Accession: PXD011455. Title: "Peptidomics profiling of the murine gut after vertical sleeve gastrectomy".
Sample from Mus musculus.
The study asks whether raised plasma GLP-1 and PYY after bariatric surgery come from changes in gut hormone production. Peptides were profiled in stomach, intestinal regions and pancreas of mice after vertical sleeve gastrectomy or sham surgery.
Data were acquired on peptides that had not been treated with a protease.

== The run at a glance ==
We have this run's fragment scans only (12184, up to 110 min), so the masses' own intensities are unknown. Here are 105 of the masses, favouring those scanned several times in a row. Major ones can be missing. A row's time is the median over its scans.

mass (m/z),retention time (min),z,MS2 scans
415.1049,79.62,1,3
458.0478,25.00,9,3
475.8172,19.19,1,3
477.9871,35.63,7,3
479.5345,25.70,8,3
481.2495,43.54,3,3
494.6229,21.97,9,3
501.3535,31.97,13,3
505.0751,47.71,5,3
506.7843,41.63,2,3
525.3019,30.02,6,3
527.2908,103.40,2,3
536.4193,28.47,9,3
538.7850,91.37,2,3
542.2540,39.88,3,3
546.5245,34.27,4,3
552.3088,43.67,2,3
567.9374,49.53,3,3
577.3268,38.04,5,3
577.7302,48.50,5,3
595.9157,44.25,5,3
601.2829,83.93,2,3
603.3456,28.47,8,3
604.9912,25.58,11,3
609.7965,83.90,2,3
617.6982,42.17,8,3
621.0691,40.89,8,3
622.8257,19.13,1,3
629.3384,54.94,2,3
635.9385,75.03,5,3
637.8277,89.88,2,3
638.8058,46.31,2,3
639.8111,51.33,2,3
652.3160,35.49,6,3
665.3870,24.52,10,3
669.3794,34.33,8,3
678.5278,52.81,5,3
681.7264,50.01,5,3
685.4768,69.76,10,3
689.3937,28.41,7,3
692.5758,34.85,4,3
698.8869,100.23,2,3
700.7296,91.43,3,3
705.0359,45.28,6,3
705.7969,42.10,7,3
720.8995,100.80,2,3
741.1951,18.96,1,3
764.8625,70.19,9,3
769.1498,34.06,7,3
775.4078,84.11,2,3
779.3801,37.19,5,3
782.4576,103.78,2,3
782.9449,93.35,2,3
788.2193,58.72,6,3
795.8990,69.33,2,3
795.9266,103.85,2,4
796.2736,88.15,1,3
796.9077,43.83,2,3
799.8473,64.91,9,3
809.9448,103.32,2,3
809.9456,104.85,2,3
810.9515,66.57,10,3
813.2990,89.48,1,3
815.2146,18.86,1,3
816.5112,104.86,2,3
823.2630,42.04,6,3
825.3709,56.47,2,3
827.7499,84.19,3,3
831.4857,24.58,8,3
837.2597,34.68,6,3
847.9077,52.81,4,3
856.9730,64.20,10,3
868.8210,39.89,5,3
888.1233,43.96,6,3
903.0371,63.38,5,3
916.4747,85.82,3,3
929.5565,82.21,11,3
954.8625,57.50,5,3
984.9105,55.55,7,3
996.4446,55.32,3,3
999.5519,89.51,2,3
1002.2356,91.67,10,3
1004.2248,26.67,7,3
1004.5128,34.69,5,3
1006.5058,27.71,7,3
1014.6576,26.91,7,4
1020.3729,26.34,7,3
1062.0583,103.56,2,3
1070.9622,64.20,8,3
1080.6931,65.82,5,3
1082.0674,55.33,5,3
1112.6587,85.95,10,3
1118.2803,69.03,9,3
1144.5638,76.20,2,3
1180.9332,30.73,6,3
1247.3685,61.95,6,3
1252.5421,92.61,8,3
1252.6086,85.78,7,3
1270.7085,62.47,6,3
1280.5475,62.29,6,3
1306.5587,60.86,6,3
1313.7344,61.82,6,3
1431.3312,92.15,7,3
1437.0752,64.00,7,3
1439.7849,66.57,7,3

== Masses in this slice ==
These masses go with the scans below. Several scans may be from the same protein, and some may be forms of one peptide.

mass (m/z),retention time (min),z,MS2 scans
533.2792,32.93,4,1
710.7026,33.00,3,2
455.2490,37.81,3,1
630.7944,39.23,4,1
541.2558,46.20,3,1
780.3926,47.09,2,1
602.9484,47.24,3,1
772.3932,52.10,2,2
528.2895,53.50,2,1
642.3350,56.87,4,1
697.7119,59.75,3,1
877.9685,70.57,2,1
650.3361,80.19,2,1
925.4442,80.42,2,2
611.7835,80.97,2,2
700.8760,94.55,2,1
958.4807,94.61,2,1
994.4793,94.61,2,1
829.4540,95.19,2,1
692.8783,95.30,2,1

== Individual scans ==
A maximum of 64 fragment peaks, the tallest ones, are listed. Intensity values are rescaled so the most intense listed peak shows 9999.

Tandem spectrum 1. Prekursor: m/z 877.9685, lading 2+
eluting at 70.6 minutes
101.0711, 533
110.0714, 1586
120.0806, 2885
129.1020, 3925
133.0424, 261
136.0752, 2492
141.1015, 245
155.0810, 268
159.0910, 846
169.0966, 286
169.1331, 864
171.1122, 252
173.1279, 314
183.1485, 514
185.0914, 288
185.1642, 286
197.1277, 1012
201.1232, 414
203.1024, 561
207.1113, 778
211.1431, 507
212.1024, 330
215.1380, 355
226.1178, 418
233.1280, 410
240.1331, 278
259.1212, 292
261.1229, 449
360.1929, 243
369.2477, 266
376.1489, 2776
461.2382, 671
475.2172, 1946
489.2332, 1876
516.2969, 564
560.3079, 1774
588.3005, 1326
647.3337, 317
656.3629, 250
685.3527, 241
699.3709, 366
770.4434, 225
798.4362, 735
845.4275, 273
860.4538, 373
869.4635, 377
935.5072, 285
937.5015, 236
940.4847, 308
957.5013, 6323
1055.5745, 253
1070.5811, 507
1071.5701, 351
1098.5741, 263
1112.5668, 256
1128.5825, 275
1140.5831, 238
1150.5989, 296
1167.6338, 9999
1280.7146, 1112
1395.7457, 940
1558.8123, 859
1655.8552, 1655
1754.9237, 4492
Rank 1: VPYDLPLPGGVMPRML, high
Source protein: Galectin-3 (Lgals3, P16110)
Annotated peaks: 136.08 = Imm-Y, 155.08 = internal PG, 169.13 = a2, 183.15 = internal LP-CO, 197.13 = b2, 211.14 = internal LP, 212.10 = internal PGG, 233.13 = internal PY-CO, 261.12 = internal PY, 360.19 = b3, 376.15 = internal PYD, 475.22 = b4, 489.23 = internal PYDL, 516.30 = y4, 560.31 = a5, 588.30 = b5, 647.33 = y5, 685.35 = b6, 699.37 = internal PYDLPL, 770.44 = a7, 798.44 = b7, 957.50 = y9, 1070.58 = y10, 1150.60 = y11-NH3, 1167.63 = y11, 1280.71 = y12, 1395.75 = y13, 1558.81 = y14, 1655.86 = y15, 1754.92 = prec

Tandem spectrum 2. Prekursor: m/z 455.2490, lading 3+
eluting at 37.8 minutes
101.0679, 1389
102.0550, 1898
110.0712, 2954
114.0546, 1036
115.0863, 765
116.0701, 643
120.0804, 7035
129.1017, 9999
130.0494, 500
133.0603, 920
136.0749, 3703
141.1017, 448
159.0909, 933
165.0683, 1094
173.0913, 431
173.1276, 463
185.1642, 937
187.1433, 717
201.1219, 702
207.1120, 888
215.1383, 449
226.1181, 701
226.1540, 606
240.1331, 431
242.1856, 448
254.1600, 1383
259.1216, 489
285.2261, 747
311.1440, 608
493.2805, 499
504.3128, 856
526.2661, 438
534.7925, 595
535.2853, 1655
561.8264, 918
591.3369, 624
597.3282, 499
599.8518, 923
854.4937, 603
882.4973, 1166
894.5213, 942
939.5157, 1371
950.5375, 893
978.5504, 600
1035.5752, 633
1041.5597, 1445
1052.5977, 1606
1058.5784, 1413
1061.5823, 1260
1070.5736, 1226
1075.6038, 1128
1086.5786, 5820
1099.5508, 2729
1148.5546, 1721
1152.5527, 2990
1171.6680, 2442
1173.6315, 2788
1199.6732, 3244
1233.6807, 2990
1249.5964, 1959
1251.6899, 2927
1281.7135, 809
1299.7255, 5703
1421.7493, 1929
Rank 1: RPKPQQFFGLM(ox)-(amid), medium
Source protein: Protachykinin-1 (Tac1, P41539), if the peptide is right
Annotated peaks: 120.08 = Imm-F, 165.07 = y1, 254.16 = b2, 534.79 = b9-H2O^2, 535.29 = b9-NH3^2, 854.49 = a7, 882.50 = b7, 1058.58 = a9, 1086.58 = b9, 1171.67 = a10, 1199.67 = b10

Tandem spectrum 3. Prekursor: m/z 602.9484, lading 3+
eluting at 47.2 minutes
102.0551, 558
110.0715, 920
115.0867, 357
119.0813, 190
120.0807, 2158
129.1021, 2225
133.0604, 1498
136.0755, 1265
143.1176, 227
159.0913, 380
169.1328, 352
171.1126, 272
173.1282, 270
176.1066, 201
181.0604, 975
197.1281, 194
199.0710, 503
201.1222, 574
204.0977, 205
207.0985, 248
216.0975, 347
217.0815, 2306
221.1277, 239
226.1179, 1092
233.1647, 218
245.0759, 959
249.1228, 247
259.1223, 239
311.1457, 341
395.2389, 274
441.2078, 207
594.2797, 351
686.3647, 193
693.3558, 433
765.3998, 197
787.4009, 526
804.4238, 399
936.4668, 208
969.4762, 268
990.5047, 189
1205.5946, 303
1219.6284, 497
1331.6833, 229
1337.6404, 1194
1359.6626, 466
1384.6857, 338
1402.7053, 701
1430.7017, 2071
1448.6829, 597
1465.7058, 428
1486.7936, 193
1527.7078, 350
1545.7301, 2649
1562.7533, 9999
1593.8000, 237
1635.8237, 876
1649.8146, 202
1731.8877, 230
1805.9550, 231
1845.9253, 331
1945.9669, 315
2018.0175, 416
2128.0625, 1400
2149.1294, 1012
Rank 1: DEPQSQWDKVKDFAN, high
Source protein: Apolipoprotein A-I (Apoa1, Q00623)
Annotated peaks: 102.06 = Imm-E, 120.08 = Imm-F, 133.06 = y1, 159.09 = Imm-W, 204.10 = y2, 216.10 = internal QS, 217.08 = a2, 226.12 = internal PQ, 245.08 = b2, 441.21 = internal PQSQ, 594.28 = y5, 693.36 = y6, 804.42 = y7-NH3, 936.47 = y8, 1337.64 = y11, 1448.68 = y12-NH3, 1465.71 = y12, 1545.73 = y13-NH3, 1562.75 = y13

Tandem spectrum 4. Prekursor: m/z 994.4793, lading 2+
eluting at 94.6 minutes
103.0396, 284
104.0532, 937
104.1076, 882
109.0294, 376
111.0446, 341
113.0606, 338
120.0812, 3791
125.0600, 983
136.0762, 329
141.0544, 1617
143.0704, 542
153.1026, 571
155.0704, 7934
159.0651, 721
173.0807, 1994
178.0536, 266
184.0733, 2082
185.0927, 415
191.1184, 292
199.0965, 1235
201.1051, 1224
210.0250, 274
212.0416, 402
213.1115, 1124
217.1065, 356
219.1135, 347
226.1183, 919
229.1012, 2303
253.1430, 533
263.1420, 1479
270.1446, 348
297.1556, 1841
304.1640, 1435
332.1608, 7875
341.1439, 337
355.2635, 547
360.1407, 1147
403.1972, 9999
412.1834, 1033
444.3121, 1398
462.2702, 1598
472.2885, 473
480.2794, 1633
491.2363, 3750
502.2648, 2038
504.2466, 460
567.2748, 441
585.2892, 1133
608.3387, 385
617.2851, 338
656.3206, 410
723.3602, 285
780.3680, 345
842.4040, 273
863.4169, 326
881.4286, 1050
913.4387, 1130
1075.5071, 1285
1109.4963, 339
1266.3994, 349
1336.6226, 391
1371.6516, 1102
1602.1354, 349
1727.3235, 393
Rank 1: (ac)-AAFAVDPQAPTLGSEPMML, high
Source protein: Nucleoporin NUP35 (Nup35, Q8R4R6)
Annotated peaks: 104.05 = Imm-M, 120.08 = Imm-F, 185.09 = b2, 191.12 = internal AF-CO, 201.11 = internal PM-CO, 219.11 = internal AF, 226.12 = internal PQ, 229.10 = internal PM, 263.14 = y2, 270.14 = internal APT, 297.16 = internal PQA, 304.16 = a3, 332.16 = b3, 341.14 = internal DPQ, 360.14 = internal PMM, 403.20 = b4, 412.18 = internal DPQA, 491.24 = y4, 502.26 = b5, 585.29 = internal PTLGSE, 608.34 = internal PQAPTL, 617.29 = b6, 842.40 = b8, 913.44 = b9, 1075.51 = y10, 1371.65 = y13

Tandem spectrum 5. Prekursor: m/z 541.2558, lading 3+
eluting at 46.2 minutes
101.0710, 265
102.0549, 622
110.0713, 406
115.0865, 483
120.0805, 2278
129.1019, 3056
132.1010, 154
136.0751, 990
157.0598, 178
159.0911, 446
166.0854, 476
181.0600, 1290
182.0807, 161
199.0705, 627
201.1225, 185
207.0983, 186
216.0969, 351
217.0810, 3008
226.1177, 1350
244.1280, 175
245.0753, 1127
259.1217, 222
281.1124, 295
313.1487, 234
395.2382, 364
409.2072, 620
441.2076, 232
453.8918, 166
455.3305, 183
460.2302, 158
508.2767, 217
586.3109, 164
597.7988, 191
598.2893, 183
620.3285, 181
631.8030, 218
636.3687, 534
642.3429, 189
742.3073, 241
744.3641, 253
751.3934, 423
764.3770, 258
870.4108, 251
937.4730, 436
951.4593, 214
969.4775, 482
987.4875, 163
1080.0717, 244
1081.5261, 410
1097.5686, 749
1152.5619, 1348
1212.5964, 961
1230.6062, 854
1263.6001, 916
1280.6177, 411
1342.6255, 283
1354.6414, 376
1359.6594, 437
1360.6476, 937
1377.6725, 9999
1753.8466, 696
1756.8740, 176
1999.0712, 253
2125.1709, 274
Compared with scan 3, this peptide measures about 185.08 Da lighter. Recurring here: that scan's b2. Moved by the same mass: scan 3's y5 to 409.21 (y3 here), y6 to 508.28 (y4 here), y8 to 751.39 (y6 here), y11 to 1152.56 (y9 here), y12 to 1280.62 (y10 here).
Rank 1: DEPQSQWDKVKDF, high
Source protein: Apolipoprotein A-I (Apoa1, Q00623)
Annotated peaks: 101.07 = Imm-Q, 102.05 = Imm-E, 120.08 = Imm-F, 159.09 = Imm-W, 166.09 = y1, 216.10 = internal QS, 217.08 = a2, 226.12 = internal PQ, 244.13 = internal DK, 245.08 = b2, 281.11 = y2, 313.15 = internal PQS, 409.21 = y3, 441.21 = internal PQSQ, 460.23 = y7-H2O^2, 508.28 = y4, 631.80 = y10-H2O^2, 636.37 = y5, 742.31 = internal PQSQWD, 751.39 = y6, 937.47 = y7, 1152.56 = y9, 1263.60 = y10-NH3, 1280.62 = y10, 1359.66 = y11-H2O, 1360.65 = y11-NH3, 1377.67 = y11

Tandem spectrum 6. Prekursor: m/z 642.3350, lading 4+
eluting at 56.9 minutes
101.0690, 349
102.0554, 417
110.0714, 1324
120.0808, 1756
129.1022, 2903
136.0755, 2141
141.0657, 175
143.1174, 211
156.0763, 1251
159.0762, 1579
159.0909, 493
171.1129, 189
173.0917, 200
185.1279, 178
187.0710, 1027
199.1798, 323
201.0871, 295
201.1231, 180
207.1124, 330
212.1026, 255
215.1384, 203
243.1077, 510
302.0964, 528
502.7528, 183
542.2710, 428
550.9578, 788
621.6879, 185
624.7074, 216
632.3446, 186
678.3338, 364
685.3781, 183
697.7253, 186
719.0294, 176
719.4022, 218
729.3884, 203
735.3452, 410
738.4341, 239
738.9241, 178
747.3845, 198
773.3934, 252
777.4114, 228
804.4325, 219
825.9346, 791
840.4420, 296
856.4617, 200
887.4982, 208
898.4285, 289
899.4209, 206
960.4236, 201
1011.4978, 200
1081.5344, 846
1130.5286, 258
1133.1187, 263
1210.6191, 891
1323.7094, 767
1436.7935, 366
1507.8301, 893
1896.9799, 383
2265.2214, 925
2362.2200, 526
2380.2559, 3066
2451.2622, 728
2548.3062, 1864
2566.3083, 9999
Rank 1: DADSSVEKQVALLKALYGHGQISH, high
Source protein: Protachykinin-1 (Tac1, P41539)
Annotated peaks: 101.07 = Imm-Q, 102.06 = Imm-E, 110.07 = Imm-H, 136.08 = Imm-Y, 143.12 = internal VA-CO, 156.08 = y1, 159.08 = a2, 171.11 = internal VA, 185.13 = internal AL, 187.07 = b2, 201.12 = internal IS, 243.11 = y2, 302.10 = b3, 621.69 = y17^3, 678.33 = y6, 697.73 = y19^3, 735.35 = y7, 960.42 = b9, 1011.50 = y9, 1130.53 = b11, 1133.12 = y21^2, 1210.62 = y11, 1323.71 = y12, 1436.79 = y13, 1507.83 = y14, 2265.22 = y21, 2362.22 = y22-H2O, 2380.26 = y22, 2566.31 = prec

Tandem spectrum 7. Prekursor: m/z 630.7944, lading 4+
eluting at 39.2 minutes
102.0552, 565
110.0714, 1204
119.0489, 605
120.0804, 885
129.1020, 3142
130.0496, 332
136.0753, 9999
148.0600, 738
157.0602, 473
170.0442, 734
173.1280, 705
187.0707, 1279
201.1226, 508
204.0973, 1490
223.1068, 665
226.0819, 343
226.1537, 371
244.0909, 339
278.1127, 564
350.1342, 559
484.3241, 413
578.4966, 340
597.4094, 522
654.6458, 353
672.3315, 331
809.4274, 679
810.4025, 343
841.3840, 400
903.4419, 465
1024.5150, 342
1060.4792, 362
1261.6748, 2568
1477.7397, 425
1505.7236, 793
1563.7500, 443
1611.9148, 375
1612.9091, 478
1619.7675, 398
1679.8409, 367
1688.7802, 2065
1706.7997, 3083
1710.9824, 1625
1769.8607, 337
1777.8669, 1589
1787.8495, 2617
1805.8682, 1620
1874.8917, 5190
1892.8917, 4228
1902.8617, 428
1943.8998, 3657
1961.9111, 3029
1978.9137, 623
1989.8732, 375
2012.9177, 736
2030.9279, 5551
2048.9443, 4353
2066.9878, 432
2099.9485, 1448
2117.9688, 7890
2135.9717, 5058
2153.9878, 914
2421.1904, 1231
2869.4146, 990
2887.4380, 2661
Rank 1: KPGEFIHTNWTGHGGSVSSSSYNA, high
Source protein: 6-phosphogluconate dehydrogenase, decarboxylating (Pgd, Q9DCD0)
Annotated peaks: 102.06 = Imm-E, 110.07 = Imm-H, 120.08 = Imm-F, 136.08 = Imm-Y, 187.07 = y2-NH3, 204.10 = y2, 226.15 = b2, 278.11 = internal YN, 350.13 = y3-NH3, 809.43 = b7, 810.40 = b15^2, 903.44 = b17^2, 1024.52 = b9, 1505.72 = b13, 1619.77 = b15, 1688.78 = b16-H2O, 1706.80 = b16, 1777.87 = a17, 1787.85 = b17-H2O, 1805.87 = b17, 1874.89 = b18-H2O, 1892.89 = b18, 2048.94 = b20-H2O, 2066.99 = b20, 2135.97 = b21-H2O, 2153.99 = b21

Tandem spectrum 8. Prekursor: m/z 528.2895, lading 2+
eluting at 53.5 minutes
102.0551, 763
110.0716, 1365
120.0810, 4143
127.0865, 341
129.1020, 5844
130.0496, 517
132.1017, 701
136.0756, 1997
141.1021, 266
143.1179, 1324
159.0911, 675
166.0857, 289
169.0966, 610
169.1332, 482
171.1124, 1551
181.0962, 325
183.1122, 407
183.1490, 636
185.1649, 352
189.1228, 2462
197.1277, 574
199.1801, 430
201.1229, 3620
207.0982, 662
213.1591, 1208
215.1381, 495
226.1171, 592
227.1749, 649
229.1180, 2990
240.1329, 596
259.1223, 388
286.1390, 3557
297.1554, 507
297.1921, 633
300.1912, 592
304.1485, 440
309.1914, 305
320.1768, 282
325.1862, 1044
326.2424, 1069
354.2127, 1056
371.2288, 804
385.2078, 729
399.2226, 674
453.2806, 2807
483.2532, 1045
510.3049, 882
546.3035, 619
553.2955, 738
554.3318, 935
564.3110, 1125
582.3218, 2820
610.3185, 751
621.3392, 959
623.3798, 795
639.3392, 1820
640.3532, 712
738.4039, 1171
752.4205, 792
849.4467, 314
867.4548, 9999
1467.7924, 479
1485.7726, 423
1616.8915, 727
Rank 1: no peptide assigned

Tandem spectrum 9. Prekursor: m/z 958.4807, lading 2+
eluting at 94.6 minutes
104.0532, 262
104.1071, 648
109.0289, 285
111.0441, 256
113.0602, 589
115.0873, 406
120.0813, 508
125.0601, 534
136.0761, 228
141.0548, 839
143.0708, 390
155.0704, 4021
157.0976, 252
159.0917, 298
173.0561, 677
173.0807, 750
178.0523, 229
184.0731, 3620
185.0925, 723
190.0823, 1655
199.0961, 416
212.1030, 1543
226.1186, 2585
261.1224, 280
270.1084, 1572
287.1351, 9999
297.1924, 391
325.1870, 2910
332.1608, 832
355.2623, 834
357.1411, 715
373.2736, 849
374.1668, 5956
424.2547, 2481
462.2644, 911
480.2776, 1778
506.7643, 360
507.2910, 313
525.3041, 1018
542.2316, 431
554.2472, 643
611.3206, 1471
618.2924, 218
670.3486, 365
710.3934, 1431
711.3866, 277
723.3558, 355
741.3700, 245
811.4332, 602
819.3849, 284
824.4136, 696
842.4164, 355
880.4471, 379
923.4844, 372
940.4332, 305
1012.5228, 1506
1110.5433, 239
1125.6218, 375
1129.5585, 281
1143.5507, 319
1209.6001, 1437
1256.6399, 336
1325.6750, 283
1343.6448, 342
Rank 1: (ac)-MIPQVVTSETVAMISPNG, fairly high
Source protein: Membrane-spanning 4-domains subfamily A member 6B (Ms4a6b, Q99N09)
Annotated peaks: 104.05 = Imm-M, 157.10 = internal SP-CO, 173.06 = y2-NH3, 185.09 = internal SP, 190.08 = y2, 212.10 = internal PN, 226.12 = internal PQ, 270.11 = y3-NH3, 287.14 = y3, 325.19 = internal PQV, 357.14 = y4-NH3, 374.17 = y4, 424.25 = internal PQVV, 525.30 = internal PQVVT, 611.32 = b5, 618.29 = y6, 710.39 = b6, 811.43 = b7, 1110.54 = b10-H2O

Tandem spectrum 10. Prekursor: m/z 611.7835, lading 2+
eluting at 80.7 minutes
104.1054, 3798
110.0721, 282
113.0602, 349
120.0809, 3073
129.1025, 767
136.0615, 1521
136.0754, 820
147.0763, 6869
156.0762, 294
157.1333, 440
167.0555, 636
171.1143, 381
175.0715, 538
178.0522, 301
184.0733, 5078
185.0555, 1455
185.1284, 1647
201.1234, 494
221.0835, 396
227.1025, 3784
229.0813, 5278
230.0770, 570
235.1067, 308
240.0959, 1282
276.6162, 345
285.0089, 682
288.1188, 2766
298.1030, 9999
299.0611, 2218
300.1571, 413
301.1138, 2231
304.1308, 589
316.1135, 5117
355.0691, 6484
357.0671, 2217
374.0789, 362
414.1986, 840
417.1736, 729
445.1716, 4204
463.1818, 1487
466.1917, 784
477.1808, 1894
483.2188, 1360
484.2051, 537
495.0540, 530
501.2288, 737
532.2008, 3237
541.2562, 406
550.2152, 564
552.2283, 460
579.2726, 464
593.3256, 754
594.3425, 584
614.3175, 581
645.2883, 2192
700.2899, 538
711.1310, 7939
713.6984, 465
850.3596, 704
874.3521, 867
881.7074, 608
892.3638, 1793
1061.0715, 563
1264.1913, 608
Rank 1: (ac)-ADSFSLNDALAG, high
Source protein: Galectin-3 (Lgals3, P16110)
Annotated peaks: 120.08 = Imm-F, 147.08 = y2, 157.13 = internal AL-CO, 185.13 = internal AL, 201.12 = internal SL, 229.08 = b2, 230.08 = internal ND, 235.11 = internal SF, 288.12 = a3, 298.10 = b3-H2O, 300.16 = internal DAL, 301.11 = internal NDA, 316.11 = b3, 414.20 = internal LNDA, 445.17 = b4-H2O, 463.18 = b4, 532.20 = b5-H2O, 550.22 = b5, 645.29 = b6-H2O, 874.35 = b8-H2O, 892.36 = b8

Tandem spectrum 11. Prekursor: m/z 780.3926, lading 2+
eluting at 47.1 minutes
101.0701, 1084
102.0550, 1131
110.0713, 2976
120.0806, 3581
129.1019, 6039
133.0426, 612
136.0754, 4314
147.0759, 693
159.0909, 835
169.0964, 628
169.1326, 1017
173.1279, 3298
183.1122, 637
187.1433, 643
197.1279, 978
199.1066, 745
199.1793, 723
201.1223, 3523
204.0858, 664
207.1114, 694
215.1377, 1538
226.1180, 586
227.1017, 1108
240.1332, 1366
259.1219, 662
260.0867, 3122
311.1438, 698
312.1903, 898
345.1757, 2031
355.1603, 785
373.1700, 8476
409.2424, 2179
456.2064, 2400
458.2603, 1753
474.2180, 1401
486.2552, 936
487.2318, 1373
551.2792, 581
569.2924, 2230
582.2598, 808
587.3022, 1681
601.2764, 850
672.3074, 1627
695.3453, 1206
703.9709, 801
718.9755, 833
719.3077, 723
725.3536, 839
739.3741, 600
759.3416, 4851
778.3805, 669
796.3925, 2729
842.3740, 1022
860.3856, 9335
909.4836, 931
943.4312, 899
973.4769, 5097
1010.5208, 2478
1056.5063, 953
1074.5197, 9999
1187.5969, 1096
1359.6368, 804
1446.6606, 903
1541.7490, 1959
Rank 1: ISGDITLTSANHAM(ox)I, high
Source protein: Galectin-3 (Lgals3, P16110)
Annotated peaks: 110.07 = Imm-H, 173.13 = a2, 183.11 = b2-H2O, 201.12 = b2, 215.14 = y2-CH4SO, 240.13 = b3-H2O, 260.09 = internal SGD, 345.18 = a4, 355.16 = b4-H2O, 373.17 = b4, 458.26 = a5, 486.26 = b5, 487.23 = y4, 569.29 = b6-H2O, 587.30 = b6, 601.28 = y5, 672.31 = y6, 695.35 = y7-CH4SO, 759.34 = y7, 796.39 = y8-CH4SO, 842.37 = y8-H2O, 860.39 = y8, 973.48 = y9, 1010.52 = y10-CH4SO, 1056.51 = b11-NH3, 1074.52 = y10, 1187.60 = y11, 1359.64 = y13, 1446.66 = y14

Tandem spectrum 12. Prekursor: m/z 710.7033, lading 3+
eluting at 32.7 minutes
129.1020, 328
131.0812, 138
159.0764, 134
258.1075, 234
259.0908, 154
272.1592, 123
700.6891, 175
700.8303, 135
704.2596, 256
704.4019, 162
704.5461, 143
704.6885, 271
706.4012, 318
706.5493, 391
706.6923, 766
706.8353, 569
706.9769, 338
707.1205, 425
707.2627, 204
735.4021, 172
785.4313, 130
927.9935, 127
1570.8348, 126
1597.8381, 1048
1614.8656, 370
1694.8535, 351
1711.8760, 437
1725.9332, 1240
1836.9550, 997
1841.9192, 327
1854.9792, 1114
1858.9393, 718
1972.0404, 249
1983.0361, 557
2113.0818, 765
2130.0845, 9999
Rank 1: SAIFGGARPREEVVQKEQE, fairly high
Source protein: Eukaryotic translation initiation factor 4H (Eif4h, Q9WUK2)
Annotated peaks: 131.08 = a2, 159.08 = b2, 258.11 = y2-H2O, 259.09 = y2-NH3, 272.16 = b3, 704.69 = prec-H2O^3, 735.40 = b14^2, 927.99 = b17^2, 1597.84 = b15, 1694.85 = y15-NH3, 1711.88 = y15, 1725.93 = b16, 1836.96 = b17-H2O, 1841.92 = y16-NH3, 1854.98 = b17, 1858.94 = y16, 1972.04 = y17, 1983.04 = b18, 2130.08 = prec

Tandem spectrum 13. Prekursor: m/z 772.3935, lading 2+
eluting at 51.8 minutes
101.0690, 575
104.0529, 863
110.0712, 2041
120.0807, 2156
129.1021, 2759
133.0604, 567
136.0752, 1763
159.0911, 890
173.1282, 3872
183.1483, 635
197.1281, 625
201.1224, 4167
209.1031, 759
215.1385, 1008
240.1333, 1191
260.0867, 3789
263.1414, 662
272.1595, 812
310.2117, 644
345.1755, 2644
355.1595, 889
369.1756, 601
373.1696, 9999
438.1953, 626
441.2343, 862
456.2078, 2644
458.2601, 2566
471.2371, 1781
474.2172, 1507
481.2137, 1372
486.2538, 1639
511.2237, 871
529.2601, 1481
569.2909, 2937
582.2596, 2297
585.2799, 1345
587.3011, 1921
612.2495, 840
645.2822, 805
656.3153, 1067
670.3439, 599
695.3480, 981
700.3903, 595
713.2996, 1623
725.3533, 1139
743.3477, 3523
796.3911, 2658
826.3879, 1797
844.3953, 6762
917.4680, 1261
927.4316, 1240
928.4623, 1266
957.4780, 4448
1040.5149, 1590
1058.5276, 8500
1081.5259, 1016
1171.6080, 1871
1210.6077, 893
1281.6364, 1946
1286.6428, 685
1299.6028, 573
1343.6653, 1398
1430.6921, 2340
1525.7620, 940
Compared with scan 11, the neutral mass is about 16.00 Da lighter. Shared peaks include that scan's b2, b4, b5 and b6. Moved by the same mass: that scan's y4 to 471.24, y5 to 585.28, y6 to 656.32, y7 to 743.35, y8 to 844.40.
Rank 1: ISGDITLTSANHAMI, high
Source protein: Galectin-3 (Lgals3, P16110)
Annotated peaks: 104.05 = Imm-M, 110.07 = Imm-H, 173.13 = a2, 197.13 = internal IT-H2O, 201.12 = b2, 209.10 = internal HA, 215.14 = internal IT, 240.13 = b3-H2O, 260.09 = internal SGD, 263.14 = y2, 345.18 = a4, 355.16 = b4-H2O, 373.17 = b4, 458.26 = a5, 471.24 = y4, 486.25 = b5, 569.29 = b6-H2O, 585.28 = y5, 587.30 = b6, 656.32 = y6, 700.39 = b7, 743.35 = y7, 826.39 = y8-H2O, 844.40 = y8, 957.48 = y9, 1040.51 = y10-H2O, 1058.53 = y10, 1171.61 = y11, 1210.61 = b12, 1281.64 = b13, 1286.64 = y12, 1343.67 = y13, 1430.69 = y14

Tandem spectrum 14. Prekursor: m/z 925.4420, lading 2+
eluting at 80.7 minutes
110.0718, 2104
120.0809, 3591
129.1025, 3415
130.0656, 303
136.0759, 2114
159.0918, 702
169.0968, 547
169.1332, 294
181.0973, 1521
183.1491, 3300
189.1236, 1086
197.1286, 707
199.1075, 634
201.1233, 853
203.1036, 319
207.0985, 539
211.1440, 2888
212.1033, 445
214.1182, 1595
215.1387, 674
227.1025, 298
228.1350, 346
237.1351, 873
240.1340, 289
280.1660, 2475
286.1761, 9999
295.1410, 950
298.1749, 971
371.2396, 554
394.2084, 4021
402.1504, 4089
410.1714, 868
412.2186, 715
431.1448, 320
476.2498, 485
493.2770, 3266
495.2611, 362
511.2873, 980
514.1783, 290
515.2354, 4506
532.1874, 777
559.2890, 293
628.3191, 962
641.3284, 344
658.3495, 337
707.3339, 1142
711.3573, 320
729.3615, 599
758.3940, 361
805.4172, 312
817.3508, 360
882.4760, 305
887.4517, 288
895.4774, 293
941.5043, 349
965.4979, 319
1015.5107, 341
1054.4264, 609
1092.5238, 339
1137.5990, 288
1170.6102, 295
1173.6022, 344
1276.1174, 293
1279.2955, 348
Rank 1: VNPTVFFDITADDEPLG, fairly high
Source protein: Peptidyl-prolyl cis-trans isomerase A (Ppia, P17742)
Annotated peaks: 120.08 = Imm-F, 189.12 = y2, 214.12 = b2, 280.17 = internal PTV-H2O, 286.18 = y3, 298.17 = internal PTV, 394.21 = b4-H2O, 410.17 = internal FFD, 412.22 = b4, 493.28 = b5-H2O, 495.26 = internal TVFF, 511.29 = b5, 641.33 = b6-NH3, 658.35 = b6, 707.33 = internal PTVFFD, 805.42 = b7, 817.35 = y8, 1015.51 = b9-H2O

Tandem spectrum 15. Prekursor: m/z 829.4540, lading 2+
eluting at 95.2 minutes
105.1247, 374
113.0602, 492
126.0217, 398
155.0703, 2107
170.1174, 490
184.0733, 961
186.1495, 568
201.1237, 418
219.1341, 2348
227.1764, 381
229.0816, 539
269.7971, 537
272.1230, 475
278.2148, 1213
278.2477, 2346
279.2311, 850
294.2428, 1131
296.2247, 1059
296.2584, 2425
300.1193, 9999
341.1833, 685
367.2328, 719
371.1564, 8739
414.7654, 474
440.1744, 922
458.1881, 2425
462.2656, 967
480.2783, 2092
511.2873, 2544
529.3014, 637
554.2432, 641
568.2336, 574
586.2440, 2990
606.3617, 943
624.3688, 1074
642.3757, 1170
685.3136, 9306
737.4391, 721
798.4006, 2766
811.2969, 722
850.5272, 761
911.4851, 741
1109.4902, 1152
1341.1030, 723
Rank 1: (ac)-ADAASQVLLGSGLTILS, high
Source protein: Mitochondrial carrier homolog 2 (Mtch2, Q791V5)
Annotated peaks: 201.12 = y2-H2O, 219.13 = y2, 227.18 = internal LL, 229.08 = b2, 272.12 = a3, 300.12 = b3, 371.16 = b4, 440.17 = b5-H2O, 458.19 = b5, 568.23 = b6-H2O, 586.24 = b6, 685.31 = b7, 798.40 = b8, 911.49 = b9

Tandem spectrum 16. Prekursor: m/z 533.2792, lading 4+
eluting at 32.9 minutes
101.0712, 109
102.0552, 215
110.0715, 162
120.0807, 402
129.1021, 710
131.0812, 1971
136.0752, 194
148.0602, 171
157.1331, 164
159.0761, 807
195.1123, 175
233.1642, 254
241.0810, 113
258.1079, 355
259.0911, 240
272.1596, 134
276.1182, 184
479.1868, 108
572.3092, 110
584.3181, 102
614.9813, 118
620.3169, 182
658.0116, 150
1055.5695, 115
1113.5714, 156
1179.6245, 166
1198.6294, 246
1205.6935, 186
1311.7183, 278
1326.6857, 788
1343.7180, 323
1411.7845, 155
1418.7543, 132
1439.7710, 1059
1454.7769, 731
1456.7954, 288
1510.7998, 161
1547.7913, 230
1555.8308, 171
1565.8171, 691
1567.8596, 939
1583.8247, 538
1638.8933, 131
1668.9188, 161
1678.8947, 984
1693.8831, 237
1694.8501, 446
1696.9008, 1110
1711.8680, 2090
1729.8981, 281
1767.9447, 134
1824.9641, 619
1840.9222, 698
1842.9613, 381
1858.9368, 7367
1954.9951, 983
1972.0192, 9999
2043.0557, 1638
The same neutral mass as scan 12, at another charge and at about the same time. The peaks in common include that scan's b2, b3, y15, y16 and y17.
Rank 1: SAIFGGARPREEVVQKEQE, fairly high
Source protein: Eukaryotic translation initiation factor 4H (Eif4h, Q9WUK2)
Annotated peaks: 101.07 = Imm-Q, 102.06 = Imm-E, 120.08 = Imm-F, 131.08 = a2, 148.06 = y1, 159.08 = b2, 258.11 = y2-H2O, 259.09 = y2-NH3, 272.16 = b3, 276.12 = y2, 620.32 = y16^3, 658.01 = y17^3, 1694.85 = y15-NH3, 1711.87 = y15, 1840.92 = y16-H2O, 1858.94 = y16, 1955.00 = y17-NH3, 1972.02 = y17, 2043.06 = y18

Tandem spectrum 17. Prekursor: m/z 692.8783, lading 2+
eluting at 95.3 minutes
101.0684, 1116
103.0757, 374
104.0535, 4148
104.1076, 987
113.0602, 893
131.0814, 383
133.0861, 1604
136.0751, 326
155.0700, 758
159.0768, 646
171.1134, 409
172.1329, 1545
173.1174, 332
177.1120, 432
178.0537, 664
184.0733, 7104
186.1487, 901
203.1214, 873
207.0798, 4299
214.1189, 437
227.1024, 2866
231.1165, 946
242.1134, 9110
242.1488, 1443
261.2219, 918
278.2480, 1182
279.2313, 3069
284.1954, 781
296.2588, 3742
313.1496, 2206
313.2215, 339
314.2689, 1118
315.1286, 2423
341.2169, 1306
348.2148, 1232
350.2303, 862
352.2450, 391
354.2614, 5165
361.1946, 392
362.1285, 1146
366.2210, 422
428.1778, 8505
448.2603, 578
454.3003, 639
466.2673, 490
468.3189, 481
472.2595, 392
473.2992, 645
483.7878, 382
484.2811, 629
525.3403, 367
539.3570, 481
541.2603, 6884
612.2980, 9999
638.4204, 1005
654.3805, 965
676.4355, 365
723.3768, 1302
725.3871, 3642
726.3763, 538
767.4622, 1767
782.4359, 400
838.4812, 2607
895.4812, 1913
Rank 1: (ac)-AQADIALIGLAVMG, high
Source protein: 6-phosphogluconate dehydrogenase, decarboxylating (Pgd, Q9DCD0)
Annotated peaks: 104.05 = Imm-M, 171.11 = internal IG, 203.12 = internal VM-CO, 207.08 = y2, 214.12 = a2, 231.12 = internal VM, 242.11 = b2, 242.15 = internal GLA, 284.20 = internal LIG, 313.15 = b3, 315.13 = internal QAD, 341.22 = internal GLAV, 428.18 = b4, 541.26 = b5, 612.30 = b6, 725.39 = b7, 895.48 = b9

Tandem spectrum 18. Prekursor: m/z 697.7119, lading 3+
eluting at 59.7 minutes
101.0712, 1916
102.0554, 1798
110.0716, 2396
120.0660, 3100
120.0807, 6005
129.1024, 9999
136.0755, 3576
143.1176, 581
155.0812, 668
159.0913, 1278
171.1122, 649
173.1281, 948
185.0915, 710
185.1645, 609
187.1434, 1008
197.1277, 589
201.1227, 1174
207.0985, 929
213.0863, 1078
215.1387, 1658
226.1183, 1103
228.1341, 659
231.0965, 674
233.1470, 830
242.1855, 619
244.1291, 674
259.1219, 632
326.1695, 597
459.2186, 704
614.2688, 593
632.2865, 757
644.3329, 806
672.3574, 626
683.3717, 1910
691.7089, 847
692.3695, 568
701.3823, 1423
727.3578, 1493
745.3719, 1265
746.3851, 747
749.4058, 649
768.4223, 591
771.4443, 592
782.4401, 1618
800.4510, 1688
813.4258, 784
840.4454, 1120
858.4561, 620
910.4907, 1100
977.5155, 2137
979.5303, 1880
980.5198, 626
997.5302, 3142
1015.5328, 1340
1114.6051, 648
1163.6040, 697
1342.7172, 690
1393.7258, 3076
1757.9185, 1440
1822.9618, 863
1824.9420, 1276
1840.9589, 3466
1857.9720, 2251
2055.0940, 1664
Rank 1: ETLKTQVQSVIDKASETLT, high
Source protein: Apolipoprotein A-I (Apoa1, Q00623)
Annotated peaks: 101.07 = Imm-Q, 102.06 = a1, 120.07 = y1, 213.09 = b2-H2O, 215.14 = y2-H2O, 231.10 = b2, 233.15 = y2, 326.17 = b3-H2O, 683.37 = b6-H2O, 691.71 = prec-H2O^3, 701.38 = b6, 749.41 = y7, 771.44 = b14^2, 782.44 = b7-H2O, 800.45 = b7, 910.49 = b8-H2O, 977.52 = y9, 997.53 = b9-H2O, 1015.53 = b9, 1114.61 = b10, 1163.60 = y11, 1342.72 = b12, 1757.92 = b16, 1840.96 = b17-H2O

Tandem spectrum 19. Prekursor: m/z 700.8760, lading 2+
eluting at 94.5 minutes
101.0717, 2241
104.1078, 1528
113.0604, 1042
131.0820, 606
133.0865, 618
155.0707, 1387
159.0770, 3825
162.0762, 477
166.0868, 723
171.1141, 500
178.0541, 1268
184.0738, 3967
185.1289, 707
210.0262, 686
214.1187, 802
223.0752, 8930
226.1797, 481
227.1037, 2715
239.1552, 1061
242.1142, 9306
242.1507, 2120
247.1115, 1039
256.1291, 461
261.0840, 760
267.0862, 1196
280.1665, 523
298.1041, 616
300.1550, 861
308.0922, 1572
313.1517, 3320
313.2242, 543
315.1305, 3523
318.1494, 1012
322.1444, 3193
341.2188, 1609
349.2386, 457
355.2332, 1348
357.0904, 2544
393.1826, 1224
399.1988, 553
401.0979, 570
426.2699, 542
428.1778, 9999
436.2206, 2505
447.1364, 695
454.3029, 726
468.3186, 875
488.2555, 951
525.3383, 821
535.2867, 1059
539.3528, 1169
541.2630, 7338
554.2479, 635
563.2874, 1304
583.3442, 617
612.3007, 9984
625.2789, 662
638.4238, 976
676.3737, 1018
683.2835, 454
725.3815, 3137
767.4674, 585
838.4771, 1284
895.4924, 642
Relative to scan 17, the neutral mass is about 16.00 Da heavier. The peaks in common include scan 17's b2, b3, b4, b5, b6, b7 and b9. Shifted by that mass: that scan's y2 to 223.08.
Rank 1: (ac)-AQADIALIGLAVM(ox)G, high
Source protein: 6-phosphogluconate dehydrogenase, decarboxylating (Pgd, Q9DCD0)
Annotated peaks: 101.07 = Imm-Q, 159.08 = y2-CH4SO, 171.11 = internal IG, 185.13 = internal IA, 214.12 = a2, 223.08 = y2, 242.11 = b2, 242.15 = internal GLA, 247.11 = internal VM(ox), 300.16 = internal ADI, 313.15 = b3, 315.13 = internal QAD, 318.15 = internal AVM(ox), 322.14 = y3, 341.22 = internal GLAV, 355.23 = internal ALIG, 393.18 = y4, 428.18 = b4, 541.26 = b5, 563.29 = y6, 612.30 = b6, 676.37 = y7, 725.38 = b7, 838.48 = b8, 895.49 = b9

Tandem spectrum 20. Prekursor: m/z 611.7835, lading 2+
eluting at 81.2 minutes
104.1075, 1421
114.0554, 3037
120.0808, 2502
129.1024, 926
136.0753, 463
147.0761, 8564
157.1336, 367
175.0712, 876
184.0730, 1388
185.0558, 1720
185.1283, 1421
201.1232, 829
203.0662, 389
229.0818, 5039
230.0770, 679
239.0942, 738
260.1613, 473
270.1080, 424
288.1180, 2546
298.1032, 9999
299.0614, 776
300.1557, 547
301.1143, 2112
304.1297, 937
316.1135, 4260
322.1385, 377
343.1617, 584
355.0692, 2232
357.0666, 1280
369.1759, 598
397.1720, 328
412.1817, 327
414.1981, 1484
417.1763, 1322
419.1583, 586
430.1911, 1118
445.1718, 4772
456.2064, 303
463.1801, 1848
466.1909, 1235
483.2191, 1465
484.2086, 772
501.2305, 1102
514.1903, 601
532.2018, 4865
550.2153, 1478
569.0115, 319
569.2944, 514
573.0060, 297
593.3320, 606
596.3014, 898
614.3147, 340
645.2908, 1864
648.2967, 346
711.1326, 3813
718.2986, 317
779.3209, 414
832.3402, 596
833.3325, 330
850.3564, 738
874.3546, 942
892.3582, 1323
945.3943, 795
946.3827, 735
The same precursor as scan 10. The peaks in common include that scan's b2, b3, b4, b5, b8 and y2.
Rank 1: (ac)-ADSFSLNDALAG, high
Source protein: Galectin-3 (Lgals3, P16110)
Annotated peaks: 114.06 = b1, 120.08 = Imm-F, 147.08 = y2, 157.13 = internal AL-CO, 175.07 = internal DS-CO, 185.06 = internal DS-H2O, 185.13 = internal AL, 201.12 = internal SL, 203.07 = internal DS, 229.08 = b2, 230.08 = internal ND, 260.16 = y3, 288.12 = a3, 298.10 = b3-H2O, 300.16 = internal DAL, 301.11 = internal NDA, 304.13 = internal SFS-H2O, 316.11 = b3, 322.14 = internal SFS, 343.16 = internal LND, 414.20 = internal LNDA, 430.19 = internal SLND, 445.17 = b4-H2O, 463.18 = b4, 532.20 = b5-H2O, 550.22 = b5, 645.29 = b6-H2O, 874.35 = b8-H2O, 892.36 = b8, 945.39 = b9-H2O, 946.38 = b9-NH3

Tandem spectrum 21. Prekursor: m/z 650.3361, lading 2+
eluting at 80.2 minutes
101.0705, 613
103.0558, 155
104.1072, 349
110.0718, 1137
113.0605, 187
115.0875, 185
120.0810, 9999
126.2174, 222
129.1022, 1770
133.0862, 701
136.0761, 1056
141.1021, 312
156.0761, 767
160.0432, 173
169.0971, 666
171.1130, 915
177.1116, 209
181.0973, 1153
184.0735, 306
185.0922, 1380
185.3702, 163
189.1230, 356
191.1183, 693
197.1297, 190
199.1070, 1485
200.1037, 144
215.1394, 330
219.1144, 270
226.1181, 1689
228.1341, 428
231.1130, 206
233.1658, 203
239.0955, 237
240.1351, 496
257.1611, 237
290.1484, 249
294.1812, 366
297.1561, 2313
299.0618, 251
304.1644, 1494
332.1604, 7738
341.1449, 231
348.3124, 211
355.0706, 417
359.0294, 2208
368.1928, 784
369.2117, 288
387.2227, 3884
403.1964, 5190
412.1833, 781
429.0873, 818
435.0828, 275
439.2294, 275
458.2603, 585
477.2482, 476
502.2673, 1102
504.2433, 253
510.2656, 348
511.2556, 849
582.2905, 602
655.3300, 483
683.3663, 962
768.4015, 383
Compared with scan 4, this peptide measures about 688.29 Da lighter. Recurring here: scan 4's b2, b3, b4 and b5. Shifted by that mass: that scan's y10 to 387.22 (y4 here), y13 to 683.37 (y7 here).
Rank 1: (ac)-AAFAVDPQAPTLG, high
Source protein: Nucleoporin NUP35 (Nup35, Q8R4R6)
Annotated peaks: 101.07 = Imm-Q, 120.08 = Imm-F, 141.10 = internal AP-CO, 169.10 = internal AP, 171.11 = y2-H2O, 181.10 = internal PT-H2O, 185.09 = b2, 189.12 = y2, 191.12 = internal AF-CO, 197.13 = internal TL-H2O, 199.11 = internal PT, 200.10 = internal QA, 215.14 = internal TL, 219.11 = internal AF, 226.12 = internal PQ, 290.15 = internal AFA, 297.16 = internal PQA, 304.16 = a3, 332.16 = b3, 341.14 = internal DPQ, 369.21 = y4-H2O, 387.22 = y4, 403.20 = b4, 412.18 = internal DPQA, 458.26 = y5, 502.27 = b5, 683.37 = y7

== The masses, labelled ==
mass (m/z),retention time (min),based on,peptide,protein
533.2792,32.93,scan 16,SAIFGGARPREEVVQKEQE,Eif4h
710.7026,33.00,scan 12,SAIFGGARPREEVVQKEQE,Eif4h
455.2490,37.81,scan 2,RPKPQQFFGLM(ox)-(amid) (uncertain),"Tac1, if the peptide is right"
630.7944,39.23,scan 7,KPGEFIHTNWTGHGGSVSSSSYNA,Pgd
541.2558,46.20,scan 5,DEPQSQWDKVKDF,Apoa1
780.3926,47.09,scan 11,ISGDITLTSANHAM(ox)I,Lgals3
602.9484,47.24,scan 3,DEPQSQWDKVKDFAN,Apoa1
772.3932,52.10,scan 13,ISGDITLTSANHAMI,Lgals3
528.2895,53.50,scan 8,no label,-
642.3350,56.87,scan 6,DADSSVEKQVALLKALYGHGQISH,Tac1
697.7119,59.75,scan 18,ETLKTQVQSVIDKASETLT,Apoa1
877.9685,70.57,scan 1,VPYDLPLPGGVMPRML,Lgals3
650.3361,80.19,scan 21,(ac)-AAFAVDPQAPTLG,Nup35
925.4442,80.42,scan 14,VNPTVFFDITADDEPLG,Ppia
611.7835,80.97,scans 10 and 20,(ac)-ADSFSLNDALAG,Lgals3
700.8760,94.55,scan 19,(ac)-AQADIALIGLAVM(ox)G,Pgd
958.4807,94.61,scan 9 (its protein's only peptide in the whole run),(ac)-MIPQVVTSETVAMISPNG,Ms4a6b (rests on one peptide)
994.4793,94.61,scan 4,(ac)-AAFAVDPQAPTLGSEPMML,Nup35
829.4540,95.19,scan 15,(ac)-ADAASQVLLGSGLTILS,Mtch2
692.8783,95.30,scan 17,(ac)-AQADIALIGLAVMG,Pgd

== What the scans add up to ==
- Scans 1, 10, 11, 13 and 20: 3 peptides of Galectin-3 (Lgals3, P16110). These scans cover residues 2-13, 130-145 and 250-264 of its 264 residues.
- Scans 3, 5 and 18: 3 peptides of Apolipoprotein A-I (Apoa1, Q00623). These scans cover residues 25-39 and 244-262 of its 264 residues.
- Scans 4 and 21: 2 peptides of Nucleoporin NUP35 (Nup35, Q8R4R6). These scans cover residues 2-20 of its 325 residues.
- Scans 7, 17 and 19: 2 peptides of 6-phosphogluconate dehydrogenase, decarboxylating (Pgd, Q9DCD0). These scans cover residues 2-15 and 460-483 of its 483 residues.